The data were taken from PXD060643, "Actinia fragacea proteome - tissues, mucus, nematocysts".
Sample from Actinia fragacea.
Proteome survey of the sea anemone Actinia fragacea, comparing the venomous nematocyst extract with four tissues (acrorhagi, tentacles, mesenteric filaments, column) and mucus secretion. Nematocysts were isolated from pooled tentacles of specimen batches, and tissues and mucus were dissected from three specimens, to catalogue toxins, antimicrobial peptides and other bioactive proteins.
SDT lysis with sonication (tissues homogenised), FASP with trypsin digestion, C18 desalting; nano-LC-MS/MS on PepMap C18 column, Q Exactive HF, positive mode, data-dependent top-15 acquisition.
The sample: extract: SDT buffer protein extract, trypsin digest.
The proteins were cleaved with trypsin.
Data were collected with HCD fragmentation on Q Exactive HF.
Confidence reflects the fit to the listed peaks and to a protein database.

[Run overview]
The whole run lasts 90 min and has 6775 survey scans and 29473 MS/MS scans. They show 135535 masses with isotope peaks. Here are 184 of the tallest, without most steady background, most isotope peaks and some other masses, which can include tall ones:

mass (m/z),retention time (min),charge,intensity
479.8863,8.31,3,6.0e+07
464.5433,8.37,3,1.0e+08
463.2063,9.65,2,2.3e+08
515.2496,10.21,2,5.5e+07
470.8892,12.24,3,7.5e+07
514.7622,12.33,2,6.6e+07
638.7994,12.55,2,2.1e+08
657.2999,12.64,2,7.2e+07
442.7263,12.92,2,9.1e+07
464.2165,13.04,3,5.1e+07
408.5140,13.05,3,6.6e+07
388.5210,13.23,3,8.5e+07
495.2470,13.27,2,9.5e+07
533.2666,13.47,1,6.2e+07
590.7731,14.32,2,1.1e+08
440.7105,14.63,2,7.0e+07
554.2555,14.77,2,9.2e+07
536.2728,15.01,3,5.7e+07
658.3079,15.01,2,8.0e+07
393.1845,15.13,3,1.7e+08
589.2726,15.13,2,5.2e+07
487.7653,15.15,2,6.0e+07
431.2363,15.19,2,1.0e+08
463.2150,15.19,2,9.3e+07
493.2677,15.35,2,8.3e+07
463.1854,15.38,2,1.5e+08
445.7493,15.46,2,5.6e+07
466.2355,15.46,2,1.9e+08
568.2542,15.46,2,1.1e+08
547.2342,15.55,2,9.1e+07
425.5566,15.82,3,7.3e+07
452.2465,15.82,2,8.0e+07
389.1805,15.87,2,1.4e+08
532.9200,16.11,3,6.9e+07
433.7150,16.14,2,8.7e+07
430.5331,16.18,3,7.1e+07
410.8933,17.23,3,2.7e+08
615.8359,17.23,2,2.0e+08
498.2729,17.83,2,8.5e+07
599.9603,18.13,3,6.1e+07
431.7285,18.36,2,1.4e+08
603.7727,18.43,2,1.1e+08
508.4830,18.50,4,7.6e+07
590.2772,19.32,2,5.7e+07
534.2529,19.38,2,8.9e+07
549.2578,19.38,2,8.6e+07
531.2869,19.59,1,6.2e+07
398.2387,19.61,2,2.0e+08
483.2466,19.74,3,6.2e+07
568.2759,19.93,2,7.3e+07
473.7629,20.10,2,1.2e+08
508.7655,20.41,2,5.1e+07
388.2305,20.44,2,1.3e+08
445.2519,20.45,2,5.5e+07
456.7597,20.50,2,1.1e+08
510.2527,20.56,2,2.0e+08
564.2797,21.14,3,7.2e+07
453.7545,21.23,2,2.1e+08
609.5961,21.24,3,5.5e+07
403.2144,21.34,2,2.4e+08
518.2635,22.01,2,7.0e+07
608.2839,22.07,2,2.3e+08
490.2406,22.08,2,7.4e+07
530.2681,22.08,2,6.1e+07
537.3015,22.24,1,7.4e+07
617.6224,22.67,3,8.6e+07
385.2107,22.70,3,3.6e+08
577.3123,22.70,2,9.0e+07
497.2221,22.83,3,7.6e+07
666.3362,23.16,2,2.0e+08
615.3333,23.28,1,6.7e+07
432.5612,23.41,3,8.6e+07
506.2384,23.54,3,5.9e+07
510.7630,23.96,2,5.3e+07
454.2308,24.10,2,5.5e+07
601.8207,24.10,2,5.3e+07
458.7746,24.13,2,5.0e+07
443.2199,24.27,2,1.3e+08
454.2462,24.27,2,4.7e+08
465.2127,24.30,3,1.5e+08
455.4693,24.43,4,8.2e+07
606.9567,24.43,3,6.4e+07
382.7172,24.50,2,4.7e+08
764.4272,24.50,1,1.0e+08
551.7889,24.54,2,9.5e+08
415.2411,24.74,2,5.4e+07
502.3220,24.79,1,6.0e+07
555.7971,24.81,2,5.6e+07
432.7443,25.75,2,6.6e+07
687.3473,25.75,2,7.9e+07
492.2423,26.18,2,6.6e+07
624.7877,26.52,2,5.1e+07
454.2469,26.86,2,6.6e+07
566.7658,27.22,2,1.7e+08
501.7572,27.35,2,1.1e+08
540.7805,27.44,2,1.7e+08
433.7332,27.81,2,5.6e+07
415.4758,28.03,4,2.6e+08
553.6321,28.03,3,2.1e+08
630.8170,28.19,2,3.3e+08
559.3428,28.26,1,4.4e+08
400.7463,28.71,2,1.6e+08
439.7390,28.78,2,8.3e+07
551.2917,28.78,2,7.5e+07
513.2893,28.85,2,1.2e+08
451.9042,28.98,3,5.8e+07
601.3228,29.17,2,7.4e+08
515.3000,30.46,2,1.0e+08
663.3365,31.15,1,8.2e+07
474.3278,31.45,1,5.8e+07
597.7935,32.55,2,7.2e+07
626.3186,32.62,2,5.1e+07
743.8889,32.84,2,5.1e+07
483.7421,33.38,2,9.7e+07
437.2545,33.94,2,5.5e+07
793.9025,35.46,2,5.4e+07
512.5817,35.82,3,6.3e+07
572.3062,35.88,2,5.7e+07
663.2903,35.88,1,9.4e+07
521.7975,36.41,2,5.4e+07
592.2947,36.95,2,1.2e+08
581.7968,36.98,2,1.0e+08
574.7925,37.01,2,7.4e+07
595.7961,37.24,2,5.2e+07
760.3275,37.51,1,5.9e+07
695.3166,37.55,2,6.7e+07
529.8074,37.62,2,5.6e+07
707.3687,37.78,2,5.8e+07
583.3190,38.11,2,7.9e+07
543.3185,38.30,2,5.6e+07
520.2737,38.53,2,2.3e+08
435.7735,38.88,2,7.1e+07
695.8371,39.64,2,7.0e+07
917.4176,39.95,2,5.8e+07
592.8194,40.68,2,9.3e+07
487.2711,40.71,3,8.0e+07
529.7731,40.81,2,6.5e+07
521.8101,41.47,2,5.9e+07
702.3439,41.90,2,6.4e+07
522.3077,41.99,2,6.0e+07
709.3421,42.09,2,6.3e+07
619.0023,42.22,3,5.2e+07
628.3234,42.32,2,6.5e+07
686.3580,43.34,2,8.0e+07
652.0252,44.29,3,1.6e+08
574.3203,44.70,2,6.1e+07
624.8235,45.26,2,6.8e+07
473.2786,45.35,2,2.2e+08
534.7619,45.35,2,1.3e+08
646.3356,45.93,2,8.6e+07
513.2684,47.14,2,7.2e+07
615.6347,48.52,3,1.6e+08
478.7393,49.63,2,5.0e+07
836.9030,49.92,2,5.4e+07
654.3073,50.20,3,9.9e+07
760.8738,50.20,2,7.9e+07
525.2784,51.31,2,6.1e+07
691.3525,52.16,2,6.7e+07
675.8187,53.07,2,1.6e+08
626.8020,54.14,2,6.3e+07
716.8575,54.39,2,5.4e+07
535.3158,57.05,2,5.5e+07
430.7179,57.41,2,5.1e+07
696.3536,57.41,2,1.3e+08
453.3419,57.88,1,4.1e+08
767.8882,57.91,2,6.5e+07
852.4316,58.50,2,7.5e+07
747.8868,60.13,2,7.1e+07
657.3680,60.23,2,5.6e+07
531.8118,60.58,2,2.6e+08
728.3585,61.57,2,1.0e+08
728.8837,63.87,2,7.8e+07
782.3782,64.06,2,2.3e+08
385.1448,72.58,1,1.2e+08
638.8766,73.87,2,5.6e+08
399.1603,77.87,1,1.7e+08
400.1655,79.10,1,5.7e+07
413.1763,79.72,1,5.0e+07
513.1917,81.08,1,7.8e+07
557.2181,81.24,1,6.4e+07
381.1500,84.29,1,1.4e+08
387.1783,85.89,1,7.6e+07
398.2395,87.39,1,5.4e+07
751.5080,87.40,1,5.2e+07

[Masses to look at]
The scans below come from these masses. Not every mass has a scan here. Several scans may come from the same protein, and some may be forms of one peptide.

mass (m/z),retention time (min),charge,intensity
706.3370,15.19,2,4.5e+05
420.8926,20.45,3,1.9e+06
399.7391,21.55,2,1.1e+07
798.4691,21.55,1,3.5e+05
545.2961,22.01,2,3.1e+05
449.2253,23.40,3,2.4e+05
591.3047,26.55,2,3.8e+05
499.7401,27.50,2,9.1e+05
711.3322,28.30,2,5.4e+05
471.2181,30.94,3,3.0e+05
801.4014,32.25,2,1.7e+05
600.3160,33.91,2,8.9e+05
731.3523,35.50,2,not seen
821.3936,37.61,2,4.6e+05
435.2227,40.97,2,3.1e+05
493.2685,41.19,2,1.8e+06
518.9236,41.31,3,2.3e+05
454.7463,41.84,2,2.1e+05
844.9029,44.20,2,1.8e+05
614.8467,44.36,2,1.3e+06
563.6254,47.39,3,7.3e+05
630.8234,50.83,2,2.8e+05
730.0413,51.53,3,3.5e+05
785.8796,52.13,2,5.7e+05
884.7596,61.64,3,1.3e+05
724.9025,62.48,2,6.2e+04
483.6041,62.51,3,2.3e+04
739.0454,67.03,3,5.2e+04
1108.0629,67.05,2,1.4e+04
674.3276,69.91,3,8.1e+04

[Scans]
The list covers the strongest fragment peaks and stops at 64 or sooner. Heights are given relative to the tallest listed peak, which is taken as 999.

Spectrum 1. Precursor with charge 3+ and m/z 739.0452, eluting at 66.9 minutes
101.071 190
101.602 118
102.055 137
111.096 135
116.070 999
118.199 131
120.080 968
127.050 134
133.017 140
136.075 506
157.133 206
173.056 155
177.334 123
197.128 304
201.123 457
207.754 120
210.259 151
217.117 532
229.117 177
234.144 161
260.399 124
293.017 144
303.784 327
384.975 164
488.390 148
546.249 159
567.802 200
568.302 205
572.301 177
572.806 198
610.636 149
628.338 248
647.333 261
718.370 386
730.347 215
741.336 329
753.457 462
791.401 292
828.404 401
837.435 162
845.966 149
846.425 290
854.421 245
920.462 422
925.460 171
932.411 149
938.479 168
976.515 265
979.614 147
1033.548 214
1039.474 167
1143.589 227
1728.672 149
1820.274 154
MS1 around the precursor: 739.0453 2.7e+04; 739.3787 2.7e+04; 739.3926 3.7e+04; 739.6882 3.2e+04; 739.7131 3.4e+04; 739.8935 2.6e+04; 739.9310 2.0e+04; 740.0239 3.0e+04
ID: APEINSEIAFPSLQAAVQDSK
How sure: 0.90
Source protein: Protein CDV3 homolog (LOC116291778, A0A6P8HQD0, Actinia tenebrosa)
Annotation:
y2+ +SK 234.14
y6+ 647.33
y7+ +A 718.37
y8+ +Q 846.43
y11+ +PSL 1143.59
y11++ 572.30
b7+ 741.34
b8+ +I 854.42
b9+ +A 925.46
y2-NH3+ 217.12
internal PSLQAA 568.30
imm(Q) 101.07
imm(E) 102.06
imm(F) 120.08
y11++ 13C 572.81

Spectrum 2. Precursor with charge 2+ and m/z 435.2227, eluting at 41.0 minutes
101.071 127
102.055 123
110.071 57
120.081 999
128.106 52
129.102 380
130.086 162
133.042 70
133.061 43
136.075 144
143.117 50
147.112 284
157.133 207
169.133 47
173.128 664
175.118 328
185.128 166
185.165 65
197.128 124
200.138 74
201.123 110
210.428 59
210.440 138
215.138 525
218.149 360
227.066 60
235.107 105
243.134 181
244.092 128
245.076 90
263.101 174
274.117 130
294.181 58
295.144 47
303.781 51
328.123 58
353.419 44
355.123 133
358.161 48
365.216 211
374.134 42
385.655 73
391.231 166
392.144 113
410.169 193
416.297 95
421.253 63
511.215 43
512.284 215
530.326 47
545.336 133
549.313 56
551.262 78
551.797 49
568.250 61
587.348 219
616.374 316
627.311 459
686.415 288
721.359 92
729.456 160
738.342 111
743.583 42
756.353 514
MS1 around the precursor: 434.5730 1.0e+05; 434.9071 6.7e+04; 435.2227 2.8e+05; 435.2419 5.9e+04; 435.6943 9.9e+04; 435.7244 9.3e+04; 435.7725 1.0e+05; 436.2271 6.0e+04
ID: LEDFFAK
How sure: 0.99
Source protein: Protein CDV3 homolog (LOC116291778, A0A6P8HQD0, Actinia tenebrosa)
Annotation:
y1+ +K 147.11
y2+ +A 218.15
y3+ +F 365.22
y4+ +F 512.28
y5+ +D 627.31
y6+ +E 756.35
b2+ +LE 243.13
b3+ +D 358.16
y1-H2O+ 129.10
y1-NH3+ 130.09
y2-H2O+ 200.14
y2-NH3+ 201.12
y6-H2O+ 738.34
a2+ 215.14
internal EDF-H2O 374.13
internal EDF 392.14
internal DFF 410.17
imm(E) 102.06
imm(F) 120.08

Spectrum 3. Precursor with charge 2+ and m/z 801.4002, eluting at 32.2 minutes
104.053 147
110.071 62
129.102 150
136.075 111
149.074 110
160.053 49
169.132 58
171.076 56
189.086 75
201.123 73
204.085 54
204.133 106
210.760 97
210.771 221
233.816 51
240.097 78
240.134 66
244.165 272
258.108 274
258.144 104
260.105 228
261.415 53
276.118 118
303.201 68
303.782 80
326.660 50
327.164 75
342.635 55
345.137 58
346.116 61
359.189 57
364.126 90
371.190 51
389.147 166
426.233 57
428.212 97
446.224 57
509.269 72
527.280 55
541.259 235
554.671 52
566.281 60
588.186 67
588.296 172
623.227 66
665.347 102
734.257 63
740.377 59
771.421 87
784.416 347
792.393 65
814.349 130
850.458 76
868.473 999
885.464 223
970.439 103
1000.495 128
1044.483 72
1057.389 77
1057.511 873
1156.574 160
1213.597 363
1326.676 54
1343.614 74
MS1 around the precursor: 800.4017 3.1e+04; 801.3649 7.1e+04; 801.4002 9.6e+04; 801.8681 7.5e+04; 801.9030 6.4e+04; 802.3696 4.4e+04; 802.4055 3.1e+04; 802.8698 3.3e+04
ID: TSSLGVGDTPVTQDPK
How sure: 0.99
Source protein: Neurofilament heavy polypeptide-like isoform X1 (LOC116300267, A0A6P8IA45, Actinia tenebrosa)
Annotation:
y2+ +PK 244.17
y3+ +D 359.19
y5+ +TQ 588.30
y7+ +PV 784.42
y8+ +T 885.46
y9+ +D 1000.50
y10+ +G 1057.51
y11+ +V 1156.57
y12+ +G 1213.60
y13+ +L 1326.68
b2+ +TS 189.09
b3+ +S 276.12
b5+ +LG 446.22
y1-H2O+ 129.10
b2-H2O+ 171.08
b3-H2O+ 258.11
b4-H2O+ 371.19
b5-H2O+ 428.21
b6-H2O+ 527.28
p-H2O++ 792.39
internal SL 201.12
internal SLG-H2O 240.13
internal SLG 258.14
internal TQD 345.14
internal PVTQ 426.23
internal PVTQD 541.26

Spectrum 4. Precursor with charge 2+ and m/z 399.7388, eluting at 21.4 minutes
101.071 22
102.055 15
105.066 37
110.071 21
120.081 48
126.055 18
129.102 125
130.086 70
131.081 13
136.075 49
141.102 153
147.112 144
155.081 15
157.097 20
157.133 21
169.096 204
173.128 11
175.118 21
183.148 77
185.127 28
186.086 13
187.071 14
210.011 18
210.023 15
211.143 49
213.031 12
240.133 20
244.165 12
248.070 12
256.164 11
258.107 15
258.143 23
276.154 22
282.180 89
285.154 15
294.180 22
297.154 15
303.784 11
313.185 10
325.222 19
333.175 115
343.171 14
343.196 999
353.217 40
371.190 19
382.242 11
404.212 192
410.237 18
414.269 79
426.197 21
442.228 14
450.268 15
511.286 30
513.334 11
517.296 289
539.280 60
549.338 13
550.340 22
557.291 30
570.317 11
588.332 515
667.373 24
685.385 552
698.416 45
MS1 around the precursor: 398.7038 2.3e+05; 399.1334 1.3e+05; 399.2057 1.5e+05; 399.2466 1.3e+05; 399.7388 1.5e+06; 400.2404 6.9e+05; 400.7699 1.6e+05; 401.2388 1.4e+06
ID: IPALAGEK
How sure: 0.99
Source protein: High mobility group protein B1-like isoform X1 (LOC116287348, A0A6P8HBL0, Actinia tenebrosa)
Annotation:
y1+ +K 147.11
y2+ +E 276.15
y3+ +G 333.18
y4+ +A 404.21
y5+ +L 517.30
y6+ +A 588.33
y7+ +P 685.39
y7++ 343.20
b2+ +IP 211.14
b3+ +A 282.18
y1-H2O+ 129.10
y1-NH3+ 130.09
y2-H2O+ 258.14
y6-H2O+ 570.32
y7-H2O+ 667.37
a2+ 183.15
internal PA-CO 141.10
internal AL-CO 157.13
internal PA 169.10
internal AL 185.13
internal GE 187.07
internal ALA 256.16
internal AGE 258.11
internal ALAG 313.19
internal PALA 353.22
internal LAGE 371.19
internal PALAG 410.24
internal PALAGE 539.28
imm(E) 102.06

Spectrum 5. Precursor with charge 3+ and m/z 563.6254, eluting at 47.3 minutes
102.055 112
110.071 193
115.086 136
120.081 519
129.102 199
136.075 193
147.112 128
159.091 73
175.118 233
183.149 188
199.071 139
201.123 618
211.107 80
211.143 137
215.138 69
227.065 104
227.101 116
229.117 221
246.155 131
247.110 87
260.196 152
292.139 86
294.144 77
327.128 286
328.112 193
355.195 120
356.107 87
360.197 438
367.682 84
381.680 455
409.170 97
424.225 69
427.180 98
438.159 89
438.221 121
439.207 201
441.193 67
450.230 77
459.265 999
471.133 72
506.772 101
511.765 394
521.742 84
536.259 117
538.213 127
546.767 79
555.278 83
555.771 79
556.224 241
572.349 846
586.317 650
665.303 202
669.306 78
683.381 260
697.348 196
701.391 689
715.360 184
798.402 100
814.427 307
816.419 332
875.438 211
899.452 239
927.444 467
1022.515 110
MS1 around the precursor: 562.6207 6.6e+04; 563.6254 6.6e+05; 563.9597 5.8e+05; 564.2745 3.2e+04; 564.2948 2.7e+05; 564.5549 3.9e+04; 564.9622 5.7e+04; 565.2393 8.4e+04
ID: GPHFPEPLVEPNDLK
How sure: 0.99
Source protein: Uroporphyrinogen decarboxylase (LOC116294833, A0A6P8HPR4, Actinia tenebrosa)
Annotation:
y1+ +K 147.11
y2+ +L 260.20
y5+ +PND 586.32
y6+ +E 715.36
y7+ +V 814.43
y14++ 816.42
b3+ +GPH 292.14
b4+ +F 439.21
b5+ +P 536.26
b6+ +E 665.30
b7++ +P 381.68
b8+ +L 875.44
b8++ 438.22
y1-H2O+ 129.10
y6-H2O+ 697.35
internal PND 327.13
imm(E) 102.06
imm(H) 110.07
imm(F) 120.08

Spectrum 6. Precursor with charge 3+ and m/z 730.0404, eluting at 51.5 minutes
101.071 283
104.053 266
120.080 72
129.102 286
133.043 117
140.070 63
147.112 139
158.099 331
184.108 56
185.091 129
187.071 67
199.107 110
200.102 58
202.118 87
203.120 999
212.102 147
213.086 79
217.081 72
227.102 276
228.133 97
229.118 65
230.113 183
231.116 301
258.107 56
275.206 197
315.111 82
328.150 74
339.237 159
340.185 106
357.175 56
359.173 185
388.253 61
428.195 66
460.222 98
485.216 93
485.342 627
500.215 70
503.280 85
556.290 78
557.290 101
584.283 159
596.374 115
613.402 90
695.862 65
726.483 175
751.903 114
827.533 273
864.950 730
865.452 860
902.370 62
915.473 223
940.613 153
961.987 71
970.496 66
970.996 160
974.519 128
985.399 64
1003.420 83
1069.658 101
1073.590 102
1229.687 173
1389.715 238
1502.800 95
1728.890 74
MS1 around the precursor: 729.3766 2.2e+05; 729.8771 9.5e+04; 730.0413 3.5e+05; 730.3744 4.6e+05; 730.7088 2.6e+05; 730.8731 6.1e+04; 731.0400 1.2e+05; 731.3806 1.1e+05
ID: MVQTPEIC[+57.0215]C[+57.0215]ELTLQPIKK
How sure: 0.99
Source protein: Uroporphyrinogen decarboxylase (LOC116294833, A0A6P8HPR4, Actinia tenebrosa)
Annotation:
y1+ +K 147.11
y2+ +K 275.21
y4+ +PI 485.34
y5+ +Q 613.40
y6+ +L 726.48
y7+ +T 827.53
y8+ +L 940.61
y9+ +E 1069.66
y10+ +C[+57.0215] 1229.69
y11+ +C[+57.0215] 1389.72
y12+ +I 1502.80
y12++ 751.90
y14+ +PE 1728.89
y14++ 864.95
y15++ +T 915.47
b2+ +MV 231.12
b3+ +Q 359.17
b4+ +T 460.22
y1-H2O+ 129.10
y5-NH3+ 596.37
y16-H2O++ 970.50
y16-NH3++ 971.00
a2+ 203.12
internal TP 199.11
internal QT-CO 202.12
internal QT-H2O 212.10
internal PE 227.10
internal VQ 228.13
internal QT 230.11
internal TPE 328.15
internal PIK 339.24
internal PEI 340.19
internal PEIC[+57.0215] 500.22
imm(Q) 101.07
imm(M) 104.05
imm(C(cam)) 133.04
y14++ 13C 865.45

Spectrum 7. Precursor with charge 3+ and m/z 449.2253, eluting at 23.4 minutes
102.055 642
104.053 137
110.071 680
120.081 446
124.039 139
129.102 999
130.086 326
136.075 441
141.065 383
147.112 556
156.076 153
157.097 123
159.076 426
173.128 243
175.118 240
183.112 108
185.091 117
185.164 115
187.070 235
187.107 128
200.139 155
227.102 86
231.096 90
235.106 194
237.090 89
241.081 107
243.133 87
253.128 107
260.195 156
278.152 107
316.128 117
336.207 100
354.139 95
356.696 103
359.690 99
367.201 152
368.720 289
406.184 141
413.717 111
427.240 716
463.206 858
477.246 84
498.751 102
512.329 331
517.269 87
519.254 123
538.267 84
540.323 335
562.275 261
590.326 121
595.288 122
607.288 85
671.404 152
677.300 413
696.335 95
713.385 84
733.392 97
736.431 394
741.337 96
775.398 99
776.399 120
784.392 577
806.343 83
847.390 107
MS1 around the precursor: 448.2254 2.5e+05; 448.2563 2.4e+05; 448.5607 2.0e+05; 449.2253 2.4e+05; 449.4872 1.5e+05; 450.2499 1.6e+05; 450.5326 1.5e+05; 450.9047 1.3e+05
ID: RGVNIEDVGAC[+57.0215]R
How sure: 0.99
Source protein: Uncharacterized protein LOC116288555 isoform X2 (LOC116288555, A0A6P8HF24, Actinia tenebrosa)
Annotation:
y1+ +R 175.12
y3+ +AC[+57.0215] 406.18
y4+ +G 463.21
y5+ +V 562.28
y6+ +D 677.30
y7+ +E 806.34
y11++ 595.29
b4+ 427.24
b5+ +I 540.32
b7+ +ED 784.39
a5+ 512.33
imm(E) 102.06

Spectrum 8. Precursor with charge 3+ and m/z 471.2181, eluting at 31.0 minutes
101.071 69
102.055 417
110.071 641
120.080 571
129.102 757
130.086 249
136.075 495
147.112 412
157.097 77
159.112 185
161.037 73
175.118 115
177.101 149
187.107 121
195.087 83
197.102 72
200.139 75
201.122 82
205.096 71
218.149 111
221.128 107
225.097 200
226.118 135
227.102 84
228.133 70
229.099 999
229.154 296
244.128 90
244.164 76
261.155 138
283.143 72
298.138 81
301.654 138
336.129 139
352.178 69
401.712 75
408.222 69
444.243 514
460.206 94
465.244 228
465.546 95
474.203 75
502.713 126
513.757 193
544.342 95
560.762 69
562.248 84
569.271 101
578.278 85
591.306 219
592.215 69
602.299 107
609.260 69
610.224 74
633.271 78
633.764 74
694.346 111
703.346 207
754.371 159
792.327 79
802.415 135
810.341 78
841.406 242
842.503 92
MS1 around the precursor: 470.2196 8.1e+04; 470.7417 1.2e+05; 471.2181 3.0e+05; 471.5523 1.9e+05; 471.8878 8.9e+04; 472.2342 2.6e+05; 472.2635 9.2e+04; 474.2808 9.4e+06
ID: C[+39.9949]LESHVTHGFNK
How sure: 0.75
Source protein: ZP domain-containing protein-like (LOC116301743, A0A6P8IJU4, Actinia tenebrosa), if the peptide is right
Annotation:
y1+ +K 147.11
y2+ +N 261.16
y3+ +F 408.22
y4+ +G 465.24
y5+ +H 602.30
y5++ 301.65
y6+ +T 703.35
y6++ 352.18
y7+ +V 802.42
y7++ 401.71
y9++ +SH 513.76
y10++ +E 578.28
b5+ 610.22
b7+ +VT 810.34
b8++ +H 474.20
b9++ +G 502.71
b11++ +FN 633.27
y1-H2O+ 129.10
y1-NH3+ 130.09
y2-NH3+ 244.13
y10-H2O++ 569.27
b5-H2O+ 592.22
b7-H2O+ 792.33
a2+ 229.10
p-NH3+++ 465.55
internal GF-CO 177.10
internal HG 195.09
internal SH-CO 197.10
internal VT 201.12
internal GF 205.10
internal SH 225.10
imm(E) 102.06
imm(H) 110.07
imm(F) 120.08

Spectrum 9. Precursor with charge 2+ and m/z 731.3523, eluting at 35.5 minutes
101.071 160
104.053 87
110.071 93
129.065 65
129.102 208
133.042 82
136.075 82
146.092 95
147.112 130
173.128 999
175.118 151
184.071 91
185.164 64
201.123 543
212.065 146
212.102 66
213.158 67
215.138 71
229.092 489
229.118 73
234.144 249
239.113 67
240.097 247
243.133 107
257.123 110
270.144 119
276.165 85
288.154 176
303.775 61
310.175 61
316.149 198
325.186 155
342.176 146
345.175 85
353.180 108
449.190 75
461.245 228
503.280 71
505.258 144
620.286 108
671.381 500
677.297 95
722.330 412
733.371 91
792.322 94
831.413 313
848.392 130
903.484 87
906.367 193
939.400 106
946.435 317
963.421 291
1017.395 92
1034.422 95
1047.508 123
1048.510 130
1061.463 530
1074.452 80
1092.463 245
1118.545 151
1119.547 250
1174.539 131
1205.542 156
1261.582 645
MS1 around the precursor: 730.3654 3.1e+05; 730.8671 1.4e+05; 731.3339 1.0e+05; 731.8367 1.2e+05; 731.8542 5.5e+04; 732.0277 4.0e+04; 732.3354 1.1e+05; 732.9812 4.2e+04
ID: TVSLDDC[+57.0215]PIGQTR
How sure: 0.99
Source protein: ZP domain-containing protein-like (LOC116301743, A0A6P8IJU4, Actinia tenebrosa)
Annotation:
y1+ +R 175.12
y2+ +T 276.17
y4+ +GQ 461.25
y6+ +PI 671.38
y7+ +C[+57.0215] 831.41
y8+ +D 946.44
y9+ +D 1061.46
y10+ +L 1174.54
y11+ +S 1261.58
b2+ +TV 201.12
b3+ +S 288.15
b3-H2O+ 270.14
a2+ 173.13
internal LD 229.12
internal SLD 316.15
imm(Q) 101.07
imm(C(cam)) 133.04

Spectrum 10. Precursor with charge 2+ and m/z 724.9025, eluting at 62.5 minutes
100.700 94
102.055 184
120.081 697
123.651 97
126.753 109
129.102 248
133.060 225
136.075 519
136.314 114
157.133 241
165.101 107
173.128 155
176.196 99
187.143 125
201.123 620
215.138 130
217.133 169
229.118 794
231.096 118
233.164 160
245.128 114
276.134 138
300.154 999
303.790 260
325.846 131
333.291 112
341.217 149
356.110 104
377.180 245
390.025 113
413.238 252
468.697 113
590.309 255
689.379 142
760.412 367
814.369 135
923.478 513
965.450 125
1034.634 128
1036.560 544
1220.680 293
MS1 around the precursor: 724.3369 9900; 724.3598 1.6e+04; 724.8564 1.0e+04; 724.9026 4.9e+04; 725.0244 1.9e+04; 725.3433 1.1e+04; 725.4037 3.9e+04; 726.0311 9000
ID: VEAIIYAVESINK
How sure: 0.99
Source protein: Metabotropic glutamate receptor 8-like (LOC116297229, A0A6P8I172, Actinia tenebrosa)
Annotation:
y5+ 590.31
y8+ +YAV 923.48
y9+ +I 1036.56
y11+ +AI 1220.68
b2+ +VE 229.12
b3+ +A 300.15
b4+ +I 413.24
b6+ +IY 689.38
b7+ +A 760.41
y1-H2O+ 129.10
a2+ 201.12
imm(E) 102.06
imm(Y) 136.08

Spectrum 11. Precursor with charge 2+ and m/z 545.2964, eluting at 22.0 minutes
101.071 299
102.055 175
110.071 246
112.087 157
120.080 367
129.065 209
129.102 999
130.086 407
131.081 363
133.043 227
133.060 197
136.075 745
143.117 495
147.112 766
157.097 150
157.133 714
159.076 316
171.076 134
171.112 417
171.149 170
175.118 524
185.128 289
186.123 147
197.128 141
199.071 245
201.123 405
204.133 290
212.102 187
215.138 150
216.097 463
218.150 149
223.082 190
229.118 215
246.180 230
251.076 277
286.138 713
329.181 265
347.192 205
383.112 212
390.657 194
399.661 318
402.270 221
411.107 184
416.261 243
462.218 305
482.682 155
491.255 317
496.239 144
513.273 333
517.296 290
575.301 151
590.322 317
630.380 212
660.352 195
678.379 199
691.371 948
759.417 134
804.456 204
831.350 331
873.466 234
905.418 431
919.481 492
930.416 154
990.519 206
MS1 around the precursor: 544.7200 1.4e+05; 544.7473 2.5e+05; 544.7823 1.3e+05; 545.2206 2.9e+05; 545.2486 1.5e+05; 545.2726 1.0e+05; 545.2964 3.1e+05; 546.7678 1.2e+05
ID: VADITVTQSR
How sure: 0.99
Source protein: EH domain-binding protein 1-like isoform X1 (LOC116303517, A0A6P8IRC5, Actinia tenebrosa)
Annotation:
y1+ +R 175.12
y4+ +TQS 491.26
y5+ +V 590.32
y6+ +T 691.37
y7+ +I 804.46
y8+ +D 919.48
y9+ +A 990.52
b2+ +VA 171.11
b3+ +D 286.14
a2+ 143.12
internal VTQ 329.18
imm(Q) 101.07
imm(R-NH3) 112.09
Looks chimeric with: TNNEIDGVVK/2 at m/z 544.78, with y1+ 147.11, b2+ 216.10, y2+ 246.18, y4+ 402.27, y5+ 517.30, y6+ 630.38, y7+ 759.42, y8+ 873.47

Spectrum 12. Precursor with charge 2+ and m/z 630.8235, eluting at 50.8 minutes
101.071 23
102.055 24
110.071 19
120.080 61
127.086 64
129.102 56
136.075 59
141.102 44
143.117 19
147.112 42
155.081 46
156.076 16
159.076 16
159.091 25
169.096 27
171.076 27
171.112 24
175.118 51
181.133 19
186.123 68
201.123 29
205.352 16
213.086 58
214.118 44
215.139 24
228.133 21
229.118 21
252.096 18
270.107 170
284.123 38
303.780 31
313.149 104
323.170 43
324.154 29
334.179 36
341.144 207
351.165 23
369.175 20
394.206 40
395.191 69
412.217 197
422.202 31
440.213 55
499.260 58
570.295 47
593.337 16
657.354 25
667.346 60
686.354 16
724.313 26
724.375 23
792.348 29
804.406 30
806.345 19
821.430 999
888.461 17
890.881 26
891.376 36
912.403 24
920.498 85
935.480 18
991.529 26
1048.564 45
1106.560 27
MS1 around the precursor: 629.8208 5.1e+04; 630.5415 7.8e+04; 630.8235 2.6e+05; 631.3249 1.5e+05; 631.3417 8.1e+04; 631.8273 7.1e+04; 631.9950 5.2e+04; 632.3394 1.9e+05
ID: GPDAVPMTVFAR
How sure: 0.99
Source protein: Uroporphyrinogen decarboxylase (LOC116294833, A0A6P8HPR4, Actinia tenebrosa)
Annotation:
y1+ +R 175.12
y5+ 593.34
y6+ +M 724.38
y7+ +P 821.43
y8+ +V 920.50
y9+ +A 991.53
y10+ +D 1106.56
b2+ +GP 155.08
b3+ +D 270.11
b4+ +A 341.14
b5+ +V 440.21
y7-NH3+ 804.41
b3-H2O+ 252.10
b5-H2O+ 422.20
a2+ 127.09
a4+ 313.15
a5+ 412.22
internal AV-CO 143.12
internal AV 171.11
internal TV 201.12
internal PD 213.09
internal PDA 284.12
imm(F) 120.08

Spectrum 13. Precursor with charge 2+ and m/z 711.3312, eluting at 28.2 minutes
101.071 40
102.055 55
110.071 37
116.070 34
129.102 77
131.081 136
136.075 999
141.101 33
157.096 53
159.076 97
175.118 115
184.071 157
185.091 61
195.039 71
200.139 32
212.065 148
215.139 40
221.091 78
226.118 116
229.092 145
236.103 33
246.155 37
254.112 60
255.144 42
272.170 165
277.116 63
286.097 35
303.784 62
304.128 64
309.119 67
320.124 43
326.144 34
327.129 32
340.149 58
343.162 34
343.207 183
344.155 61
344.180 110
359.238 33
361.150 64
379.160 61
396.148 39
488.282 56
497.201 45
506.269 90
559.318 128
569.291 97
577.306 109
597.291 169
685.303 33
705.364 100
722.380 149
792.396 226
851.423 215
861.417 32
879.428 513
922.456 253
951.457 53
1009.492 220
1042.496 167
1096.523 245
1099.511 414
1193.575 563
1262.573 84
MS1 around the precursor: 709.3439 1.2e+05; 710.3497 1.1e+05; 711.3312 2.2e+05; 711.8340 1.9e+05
ID: NNPSSAEYAEIAR
How sure: 0.90
Source protein: Uncharacterized protein LOC116287767 isoform X1 (LOC116287767, A0A6P8H4F4, Actinia tenebrosa)
Annotation:
y1+ +R 175.12
y2+ +A 246.16
y3+ +I 359.24
y4+ +E 488.28
y5+ +A 559.32
y6+ +Y 722.38
y7+ +E 851.42
y8+ +A 922.46
y9+ +S 1009.49
y10+ +S 1096.52
y11+ +P 1193.58
y11++ 597.29
b2+ +NN 229.09
b3+ +P 326.14
b2-NH3+ 212.07
b3-NH3+ 309.12
b4-NH3+ 396.15
internal SA-CO 131.08
internal PS-CO 157.10
internal SA 159.08
internal PS 185.09
internal PSSA 343.16
imm(E) 102.06
imm(Y) 136.08

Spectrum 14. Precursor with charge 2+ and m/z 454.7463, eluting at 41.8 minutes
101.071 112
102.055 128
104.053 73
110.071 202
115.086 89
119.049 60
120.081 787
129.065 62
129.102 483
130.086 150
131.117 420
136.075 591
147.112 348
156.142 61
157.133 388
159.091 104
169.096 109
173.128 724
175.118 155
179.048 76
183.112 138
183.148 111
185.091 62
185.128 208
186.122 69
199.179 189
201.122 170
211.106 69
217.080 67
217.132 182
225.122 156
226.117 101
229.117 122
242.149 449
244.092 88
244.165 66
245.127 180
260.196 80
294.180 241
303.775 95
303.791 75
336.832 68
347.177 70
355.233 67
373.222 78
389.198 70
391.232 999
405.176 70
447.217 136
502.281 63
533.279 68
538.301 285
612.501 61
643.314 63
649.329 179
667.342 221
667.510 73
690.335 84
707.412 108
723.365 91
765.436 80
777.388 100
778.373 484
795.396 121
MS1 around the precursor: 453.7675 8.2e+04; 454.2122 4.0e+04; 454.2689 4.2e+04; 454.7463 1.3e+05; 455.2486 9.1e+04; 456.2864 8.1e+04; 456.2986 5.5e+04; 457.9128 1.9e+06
ID: LQEFPFK
How sure: 0.98
Source protein: Neurofilament heavy polypeptide-like isoform X1 (LOC116300267, A0A6P8IA45, Actinia tenebrosa)
Annotation:
y1+ +K 147.11
y2+ +F 294.18
y3+ +P 391.23
y4+ +F 538.30
y5+ +E 667.34
y6+ +Q 795.40
b2+ +LQ 242.15
y1-H2O+ 129.10
y1-NH3+ 130.09
y3-H2O+ 373.22
y5-H2O+ 649.33
y6-H2O+ 777.39
y6-NH3+ 778.37
y6-H2O++ 389.20
b2-NH3+ 225.12
internal QEF 405.18
imm(Q) 101.07
imm(E) 102.06
imm(F) 120.08

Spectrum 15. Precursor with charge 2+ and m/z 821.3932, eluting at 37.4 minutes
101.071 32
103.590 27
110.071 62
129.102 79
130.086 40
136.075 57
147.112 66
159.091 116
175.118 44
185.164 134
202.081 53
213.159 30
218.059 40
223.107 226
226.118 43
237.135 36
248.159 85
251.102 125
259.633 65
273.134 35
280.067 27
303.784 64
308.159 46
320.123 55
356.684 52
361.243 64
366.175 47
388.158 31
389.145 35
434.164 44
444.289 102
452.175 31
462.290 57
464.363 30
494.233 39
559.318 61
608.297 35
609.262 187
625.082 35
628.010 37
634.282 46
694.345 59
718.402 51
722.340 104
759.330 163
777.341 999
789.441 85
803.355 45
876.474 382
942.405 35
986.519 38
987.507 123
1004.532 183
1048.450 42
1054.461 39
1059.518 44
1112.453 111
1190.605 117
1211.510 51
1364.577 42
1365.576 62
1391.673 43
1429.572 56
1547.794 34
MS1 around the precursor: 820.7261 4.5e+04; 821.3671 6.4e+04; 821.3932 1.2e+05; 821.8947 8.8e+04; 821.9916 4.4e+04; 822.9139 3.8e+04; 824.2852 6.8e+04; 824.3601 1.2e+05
ID: SYSNWQSAQQTLTK
How sure: 0.99
Source protein: Sorting nexin-2 (LOC116297462, A0A6P8IA27, Actinia tenebrosa)
Annotation:
y1+ +K 147.11
y2+ +T 248.16
y3+ +L 361.24
y4+ +T 462.29
y6+ +QQ 718.40
y7+ +A 789.44
y8+ +S 876.47
y9+ +Q 1004.53
y10+ +W 1190.61
y12+ +SN 1391.67
b2+ +SY 251.10
b4+ +SN 452.18
y1-H2O+ 129.10
y1-NH3+ 130.09
y9-H2O+ 986.52
y9-NH3+ 987.51
b3-H2O+ 320.12
b4-H2O+ 434.16
a2+ 223.11
internal SNW 388.16
imm(Q) 101.07
imm(Y) 136.08
imm(W) 159.09

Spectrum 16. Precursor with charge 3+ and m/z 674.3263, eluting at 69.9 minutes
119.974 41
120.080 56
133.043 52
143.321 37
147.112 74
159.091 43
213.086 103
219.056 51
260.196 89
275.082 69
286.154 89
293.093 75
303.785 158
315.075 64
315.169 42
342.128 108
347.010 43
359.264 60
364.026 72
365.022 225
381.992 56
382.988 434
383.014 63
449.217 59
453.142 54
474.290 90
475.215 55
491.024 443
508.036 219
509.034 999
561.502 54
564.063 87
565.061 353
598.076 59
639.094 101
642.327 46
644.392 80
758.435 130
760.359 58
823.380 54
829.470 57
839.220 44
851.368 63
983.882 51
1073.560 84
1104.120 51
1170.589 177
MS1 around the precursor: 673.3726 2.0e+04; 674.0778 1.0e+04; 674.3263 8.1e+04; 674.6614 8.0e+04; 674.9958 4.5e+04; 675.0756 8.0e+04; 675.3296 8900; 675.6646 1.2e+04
ID: VWYEC[+57.0215]IPDEANAVDVLK
How sure: 0.99
Source protein: Cuticle collagen 1-like (LOC116299669, A0A6P8IDG1, Actinia tenebrosa)
Annotation:
y1+ +K 147.11
y2+ +L 260.20
y3+ +V 359.26
y4+ +D 474.29
y6+ +AV 644.39
y7+ +N 758.44
y8+ +A 829.47
y10+ +DE 1073.56
y11+ +P 1170.59
b2+ +VW 286.15
b3+ +Y 449.22
b6+ +EC[+57.0215]I 851.37
a6+ 823.38
imm(C(cam)) 133.04
imm(W) 159.09

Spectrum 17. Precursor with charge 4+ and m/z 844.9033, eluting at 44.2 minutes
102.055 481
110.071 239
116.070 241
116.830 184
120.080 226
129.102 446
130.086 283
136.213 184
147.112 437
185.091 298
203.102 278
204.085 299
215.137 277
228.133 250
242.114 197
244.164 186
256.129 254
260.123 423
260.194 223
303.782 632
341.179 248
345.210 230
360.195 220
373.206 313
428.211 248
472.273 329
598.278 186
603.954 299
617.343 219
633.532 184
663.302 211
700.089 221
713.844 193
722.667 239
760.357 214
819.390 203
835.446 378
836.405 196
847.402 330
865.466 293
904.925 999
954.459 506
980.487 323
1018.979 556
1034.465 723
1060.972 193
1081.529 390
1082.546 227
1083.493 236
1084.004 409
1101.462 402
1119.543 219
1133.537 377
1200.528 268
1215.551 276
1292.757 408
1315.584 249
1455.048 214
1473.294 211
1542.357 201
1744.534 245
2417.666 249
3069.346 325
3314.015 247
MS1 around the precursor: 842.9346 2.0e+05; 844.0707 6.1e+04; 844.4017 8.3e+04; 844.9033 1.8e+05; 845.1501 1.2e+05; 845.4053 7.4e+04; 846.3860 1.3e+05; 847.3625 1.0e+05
ID: KEDKPKPKPEEEEEDVEEETDTFDLEIK via the M+1 peak
How sure: 0.90
Source protein: Sorting nexin-2 (LOC116297462, A0A6P8IA27, Actinia tenebrosa)
Annotation:
y1+ +K 147.11
y2+ +I 260.19
y5+ +DLE 617.34
y7+ +TF 865.47
y8+ +D 980.49
y9+ +T 1081.53
b14++ 847.40
b15++ +D 904.93
b16++ +V 954.46
b17++ +E 1018.98
b18++ +E 1083.49
b18+++ 722.67
y1-H2O+ 129.10
y1-NH3+ 130.09
internal DKP 341.18
imm(E) 102.06
imm(F) 120.08

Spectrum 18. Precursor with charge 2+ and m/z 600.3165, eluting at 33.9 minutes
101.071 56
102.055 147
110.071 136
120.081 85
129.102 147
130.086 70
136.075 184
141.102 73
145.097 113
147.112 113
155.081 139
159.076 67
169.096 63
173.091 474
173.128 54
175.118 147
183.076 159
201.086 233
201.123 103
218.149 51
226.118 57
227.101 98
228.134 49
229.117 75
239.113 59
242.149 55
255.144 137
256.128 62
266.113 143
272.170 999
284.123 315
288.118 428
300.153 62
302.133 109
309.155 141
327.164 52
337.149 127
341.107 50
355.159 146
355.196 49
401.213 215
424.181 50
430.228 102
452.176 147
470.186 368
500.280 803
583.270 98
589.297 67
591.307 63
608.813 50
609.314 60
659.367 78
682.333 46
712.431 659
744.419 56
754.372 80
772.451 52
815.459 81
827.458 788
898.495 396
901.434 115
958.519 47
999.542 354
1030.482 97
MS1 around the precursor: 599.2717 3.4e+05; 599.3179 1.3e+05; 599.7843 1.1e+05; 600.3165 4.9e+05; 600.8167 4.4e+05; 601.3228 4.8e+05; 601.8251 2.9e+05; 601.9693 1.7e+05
ID: EATADLVVEPR
How sure: 0.99
Source protein: Uncharacterized protein LOC116287767 isoform X1 (LOC116287767, A0A6P8H4F4, Actinia tenebrosa)
Annotation:
y1+ +R 175.12
y2+ +P 272.17
y3+ +E 401.21
y4+ +V 500.28
y6+ +LV 712.43
y7+ +D 827.46
y8+ +A 898.50
y9+ +T 999.54
b2+ +EA 201.09
b3+ +T 302.13
y2-NH3+ 255.14
b2-H2O+ 183.08
b3-H2O+ 284.12
b4-H2O+ 355.16
b5-H2O+ 470.19
b6-H2O+ 583.27
b7-H2O+ 682.33
a1+ 102.06
a2+ 173.09
p-H2O++ 591.31
internal DL-CO 201.12
internal EP 227.10
internal DL 229.12
internal TAD 288.12
internal ADL 300.15

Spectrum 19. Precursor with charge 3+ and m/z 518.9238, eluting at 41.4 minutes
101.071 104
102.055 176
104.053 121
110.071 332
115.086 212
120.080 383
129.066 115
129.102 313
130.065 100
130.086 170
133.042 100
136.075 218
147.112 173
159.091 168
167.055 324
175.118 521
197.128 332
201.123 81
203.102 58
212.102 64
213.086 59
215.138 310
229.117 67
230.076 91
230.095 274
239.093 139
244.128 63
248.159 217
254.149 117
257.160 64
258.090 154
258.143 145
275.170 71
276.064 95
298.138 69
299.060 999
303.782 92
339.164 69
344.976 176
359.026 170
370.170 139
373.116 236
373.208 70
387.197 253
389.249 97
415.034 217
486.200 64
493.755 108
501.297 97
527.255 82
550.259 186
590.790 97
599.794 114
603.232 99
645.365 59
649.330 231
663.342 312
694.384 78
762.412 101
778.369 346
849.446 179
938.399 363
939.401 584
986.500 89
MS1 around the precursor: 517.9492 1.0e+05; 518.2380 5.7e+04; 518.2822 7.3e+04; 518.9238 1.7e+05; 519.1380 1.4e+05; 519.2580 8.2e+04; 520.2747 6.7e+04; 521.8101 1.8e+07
ID: EINPDHSIMETLR
How sure: 0.99
Source protein: Heat shock protein HSP 90-alpha-like (LOC116301725, A0A6P8IJR4, Actinia tenebrosa)
Annotation:
y1+ +R 175.12
y3+ +TL 389.25
y5+ +ME 649.33
y6+ +I 762.41
y7+ +S 849.45
y8+ +H 986.50
y8++ 493.76
y10++ +PD 599.79
y10-H2O++ 590.79
b3-H2O+ 339.16
a1+ 102.06
a2+ 215.14
internal PDHSI 550.26
imm(M) 104.05
imm(H) 110.07

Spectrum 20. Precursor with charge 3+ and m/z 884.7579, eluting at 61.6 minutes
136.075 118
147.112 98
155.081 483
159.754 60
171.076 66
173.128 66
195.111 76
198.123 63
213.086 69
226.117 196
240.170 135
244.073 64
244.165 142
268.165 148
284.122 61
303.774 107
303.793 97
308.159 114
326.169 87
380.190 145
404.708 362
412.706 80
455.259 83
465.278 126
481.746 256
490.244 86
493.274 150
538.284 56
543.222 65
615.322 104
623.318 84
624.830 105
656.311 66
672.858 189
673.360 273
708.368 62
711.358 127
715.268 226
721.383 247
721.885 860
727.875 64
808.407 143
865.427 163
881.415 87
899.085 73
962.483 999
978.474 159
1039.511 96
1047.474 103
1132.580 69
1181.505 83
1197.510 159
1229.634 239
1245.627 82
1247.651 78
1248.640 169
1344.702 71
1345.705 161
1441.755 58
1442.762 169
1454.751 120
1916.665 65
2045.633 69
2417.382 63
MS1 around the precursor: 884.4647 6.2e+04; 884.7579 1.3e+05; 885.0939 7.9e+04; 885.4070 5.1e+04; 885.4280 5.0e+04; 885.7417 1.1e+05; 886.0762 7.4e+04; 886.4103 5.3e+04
ID: GDPGEMGAP[+15.9949]GAAGLPGAPGLPGPPGPMGPR via the M+1 peak
How sure: 0.85
Source protein: Cuticle collagen 1-like (LOC116299669, A0A6P8IDG1, Actinia tenebrosa)
Annotation:
y7+ 711.36
y8+ +P 808.41
y8++ 404.71
y9+ +G 865.43
y10+ +P 962.48
y10++ 481.75
y11++ +L 538.28
y12+ +G 1132.58
y13+ +P 1229.63
y13++ 615.32
y16+ +PGA 1454.75
y16++ 727.88
b8+ 715.27
b14+ 1197.51
internal PGA 226.12
internal GLP 268.17
internal PGE 284.12
internal PGAPG 380.19
internal PGAPGL 493.27
internal PGEMGA 543.22

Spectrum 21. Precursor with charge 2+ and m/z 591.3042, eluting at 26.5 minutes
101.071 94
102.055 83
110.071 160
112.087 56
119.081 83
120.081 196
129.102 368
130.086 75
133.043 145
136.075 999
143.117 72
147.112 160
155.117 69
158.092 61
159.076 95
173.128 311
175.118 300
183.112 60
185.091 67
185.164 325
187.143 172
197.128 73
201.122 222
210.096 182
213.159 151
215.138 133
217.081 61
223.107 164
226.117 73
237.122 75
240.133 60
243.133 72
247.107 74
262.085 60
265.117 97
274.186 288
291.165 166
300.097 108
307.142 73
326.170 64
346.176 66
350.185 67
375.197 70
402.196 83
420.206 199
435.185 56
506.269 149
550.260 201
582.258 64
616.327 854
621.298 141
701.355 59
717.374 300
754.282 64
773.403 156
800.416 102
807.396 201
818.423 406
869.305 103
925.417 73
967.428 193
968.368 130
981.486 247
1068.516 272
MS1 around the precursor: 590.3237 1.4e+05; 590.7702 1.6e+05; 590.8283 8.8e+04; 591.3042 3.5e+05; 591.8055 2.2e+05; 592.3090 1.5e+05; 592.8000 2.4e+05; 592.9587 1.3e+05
ID: LSYTTPVEGSK
How sure: 0.99
Source protein: Ataxin-2 homolog isoform X1 (LOC116288778, A0A6P8H899, Actinia tenebrosa)
Annotation:
y1+ +K 147.11
y3+ +GS 291.17
y4+ +E 420.21
y6+ +PV 616.33
y7+ +T 717.37
y8+ +T 818.42
y9+ +Y 981.49
y10+ +S 1068.52
b2+ +LS 201.12
y1-H2O+ 129.10
y1-NH3+ 130.09
y4-H2O+ 402.20
y7-H2O++ 350.19
y8-H2O+ 800.42
b2-H2O+ 183.11
b3-H2O+ 346.18
a2+ 173.13
internal PV 197.13
internal YT-CO 237.12
internal YT-H2O 247.11
internal YT 265.12
internal PVE 326.17
imm(E) 102.06
imm(Y) 136.08

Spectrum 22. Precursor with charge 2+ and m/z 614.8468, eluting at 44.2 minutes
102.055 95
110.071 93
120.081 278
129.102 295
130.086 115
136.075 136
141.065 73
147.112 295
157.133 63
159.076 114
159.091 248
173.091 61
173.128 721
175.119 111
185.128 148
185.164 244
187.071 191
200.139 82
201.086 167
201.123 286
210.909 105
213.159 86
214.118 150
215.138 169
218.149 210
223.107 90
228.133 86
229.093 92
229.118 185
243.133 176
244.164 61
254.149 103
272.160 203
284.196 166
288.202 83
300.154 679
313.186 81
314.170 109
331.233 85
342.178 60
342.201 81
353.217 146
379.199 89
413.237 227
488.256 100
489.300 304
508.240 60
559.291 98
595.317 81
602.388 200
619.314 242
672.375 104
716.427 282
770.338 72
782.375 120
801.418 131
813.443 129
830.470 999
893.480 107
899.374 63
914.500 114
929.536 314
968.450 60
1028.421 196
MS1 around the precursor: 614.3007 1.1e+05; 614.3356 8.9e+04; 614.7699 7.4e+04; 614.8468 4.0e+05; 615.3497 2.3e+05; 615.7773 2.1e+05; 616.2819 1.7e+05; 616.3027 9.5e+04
ID: ADLVNNLGTIAK
How sure: 0.99
Source protein: Heat shock protein HSP 90-alpha-like (LOC116301725, A0A6P8IJR4, Actinia tenebrosa)
Annotation:
y1+ +K 147.11
y2+ +A 218.15
y3+ +I 331.23
y5+ +GT 489.30
y6+ +L 602.39
y7+ +N 716.43
y8+ +N 830.47
y9+ +V 929.54
b2+ +AD 187.07
b3+ +L 300.15
y1-H2O+ 129.10
y1-NH3+ 130.09
y2-H2O+ 200.14
y2-NH3+ 201.12
y8-NH3+ 813.44
a2+ 159.08
a3+ 272.16
internal NNL 342.18
Looks chimeric with: SIEEDFETMK/2 at m/z 614.77, with y3+ 379.20, y4+ 508.24, y6+ 770.34, y7+ 899.37, y8+ 1028.42

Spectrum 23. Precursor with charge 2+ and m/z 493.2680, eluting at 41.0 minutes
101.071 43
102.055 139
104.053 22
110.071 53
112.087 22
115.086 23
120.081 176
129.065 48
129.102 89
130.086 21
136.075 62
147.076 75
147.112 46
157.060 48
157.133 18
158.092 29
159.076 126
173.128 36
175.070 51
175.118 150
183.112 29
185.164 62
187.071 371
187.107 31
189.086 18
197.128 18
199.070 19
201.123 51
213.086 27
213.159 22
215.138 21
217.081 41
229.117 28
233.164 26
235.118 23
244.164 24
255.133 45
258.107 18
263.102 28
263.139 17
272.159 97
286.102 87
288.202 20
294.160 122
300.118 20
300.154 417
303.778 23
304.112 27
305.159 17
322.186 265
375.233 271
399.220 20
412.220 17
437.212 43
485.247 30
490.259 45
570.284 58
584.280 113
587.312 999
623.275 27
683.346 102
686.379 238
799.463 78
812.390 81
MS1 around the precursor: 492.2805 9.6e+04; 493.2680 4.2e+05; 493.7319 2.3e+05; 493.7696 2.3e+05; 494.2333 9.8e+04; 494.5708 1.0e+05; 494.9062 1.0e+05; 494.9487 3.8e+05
ID: DALVPDSLR
How sure: 0.99
Source protein: ZP domain-containing protein-like (LOC116301743, A0A6P8IJU4, Actinia tenebrosa)
Annotation:
y1+ +R 175.12
y2+ +L 288.20
y3+ +S 375.23
y4+ +D 490.26
y5+ +P 587.31
y5++ 294.16
y6+ +V 686.38
y7+ +L 799.46
b2+ +DA 187.07
b3+ +L 300.15
b4+ +V 399.22
y1-NH3+ 158.09
y5-NH3+ 570.28
a2+ 159.08
a3+ 272.16
internal SL-CO 173.13
internal SL-H2O 183.11
internal LV-CO 185.16
internal VP 197.13
internal SL 201.12
internal PD 213.09
internal LV 213.16
internal PDS 300.12
imm(R-NH3) 112.09

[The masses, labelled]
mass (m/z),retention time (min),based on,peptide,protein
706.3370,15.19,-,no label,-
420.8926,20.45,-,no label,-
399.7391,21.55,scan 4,IPALAGEK,High mobility group protein B1-like isoform X1 (A0A6P8HBL0)
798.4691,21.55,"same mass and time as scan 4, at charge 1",IPALAGEK,High mobility group protein B1-like isoform X1 (A0A6P8HBL0)
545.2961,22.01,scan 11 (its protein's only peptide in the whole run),VADITVTQSR,EH domain-binding protein 1-like isoform X1 (A0A6P8IRC5) (rests on one peptide)
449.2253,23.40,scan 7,RGVNIEDVGAC[+57.0215]R,Uncharacterized protein LOC116288555 isoform X2 (A0A6P8HF24)
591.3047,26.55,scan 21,LSYTTPVEGSK,Ataxin-2 homolog isoform X1 (A0A6P8H899)
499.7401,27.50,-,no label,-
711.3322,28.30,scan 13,NNPSSAEYAEIAR,Uncharacterized protein LOC116287767 isoform X1 (A0A6P8H4F4)
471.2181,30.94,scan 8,C[+39.9949]LESHVTHGFNK (uncertain),"ZP domain-containing protein-like (A0A6P8IJU4), if the peptide is right"
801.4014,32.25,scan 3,TSSLGVGDTPVTQDPK,Neurofilament heavy polypeptide-like isoform X1 (A0A6P8IA45)
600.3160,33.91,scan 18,EATADLVVEPR,Uncharacterized protein LOC116287767 isoform X1 (A0A6P8H4F4)
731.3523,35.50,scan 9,TVSLDDC[+57.0215]PIGQTR,ZP domain-containing protein-like (A0A6P8IJU4)
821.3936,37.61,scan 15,SYSNWQSAQQTLTK,Sorting nexin-2 (A0A6P8IA27)
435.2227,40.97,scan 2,LEDFFAK,Protein CDV3 homolog (A0A6P8HQD0)
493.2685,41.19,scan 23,DALVPDSLR,ZP domain-containing protein-like (A0A6P8IJU4)
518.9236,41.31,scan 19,EINPDHSIMETLR,Heat shock protein HSP 90-alpha-like (A0A6P8IJR4)
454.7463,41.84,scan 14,LQEFPFK,Neurofilament heavy polypeptide-like isoform X1 (A0A6P8IA45)
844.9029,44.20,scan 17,KEDKPKPKPEEEEEDVEEETDTFDLEIK via the M+1 peak,Sorting nexin-2 (A0A6P8IA27)
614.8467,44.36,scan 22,ADLVNNLGTIAK,Heat shock protein HSP 90-alpha-like (A0A6P8IJR4)
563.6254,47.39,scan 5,GPHFPEPLVEPNDLK,Uroporphyrinogen decarboxylase (A0A6P8HPR4)
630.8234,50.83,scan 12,GPDAVPMTVFAR,Uroporphyrinogen decarboxylase (A0A6P8HPR4)
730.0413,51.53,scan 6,MVQTPEIC[+57.0215]C[+57.0215]ELTLQPIKK,Uroporphyrinogen decarboxylase (A0A6P8HPR4)
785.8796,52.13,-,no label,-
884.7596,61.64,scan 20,GDPGEMGAP[+15.9949]GAAGLPGAPGLPGPPGPMGPR via the M+1 peak,Cuticle collagen 1-like (A0A6P8IDG1)
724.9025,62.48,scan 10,VEAIIYAVESINK,Metabotropic glutamate receptor 8-like (A0A6P8I172)
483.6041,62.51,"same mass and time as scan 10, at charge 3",VEAIIYAVESINK,Metabotropic glutamate receptor 8-like (A0A6P8I172)
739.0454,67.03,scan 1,APEINSEIAFPSLQAAVQDSK,Protein CDV3 homolog (A0A6P8HQD0)
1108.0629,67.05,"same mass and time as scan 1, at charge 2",APEINSEIAFPSLQAAVQDSK,Protein CDV3 homolog (A0A6P8HQD0)
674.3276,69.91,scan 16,VWYEC[+57.0215]IPDEANAVDVLK,Cuticle collagen 1-like (A0A6P8IDG1)

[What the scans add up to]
- Scans 1 and 2: 2 peptides of Protein CDV3 homolog (LOC116291778, A0A6P8HQD0, Actinia tenebrosa). These scans cover residues 61-67 and 226-246 of its 288 residues.
- Scans 3 and 14: 2 peptides of Neurofilament heavy polypeptide-like isoform X1 (LOC116300267, A0A6P8IA45, Actinia tenebrosa). These scans cover residues 281-296 and 636-642 of its 951 residues.
- Scans 5, 6 and 12: 3 peptides of Uroporphyrinogen decarboxylase (LOC116294833, A0A6P8HPR4, Actinia tenebrosa). These scans cover residues 59-76, 106-120 and 250-261 of its 319 residues.
- Scans 9 and 23: 2 peptides of ZP domain-containing protein-like (LOC116301743, A0A6P8IJU4, Actinia tenebrosa). These scans cover residues 275-287 and 395-403 of its 722 residues. Scan 8 may belong here too.
- Scans 13 and 18: 2 peptides of Uncharacterized protein LOC116287767 isoform X1 (LOC116287767, A0A6P8H4F4, Actinia tenebrosa). These scans cover residues 132-142 and 262-274 of its 287 residues.
- Scans 15 and 17: 2 peptides of Sorting nexin-2 (LOC116297462, A0A6P8IA27, Actinia tenebrosa). These scans cover residues 92-119 and 387-400 of its 493 residues.
- Scans 16 and 20: 2 peptides of Cuticle collagen 1-like (LOC116299669, A0A6P8IDG1, Actinia tenebrosa). These scans cover residues 125-154 and 254-270 of its 292 residues.
- Scans 19 and 22: 2 peptides of Heat shock protein HSP 90-alpha-like (LOC116301725, A0A6P8IJR4, Actinia tenebrosa). These scans cover residues 100-111 and 629-641 of its 728 residues.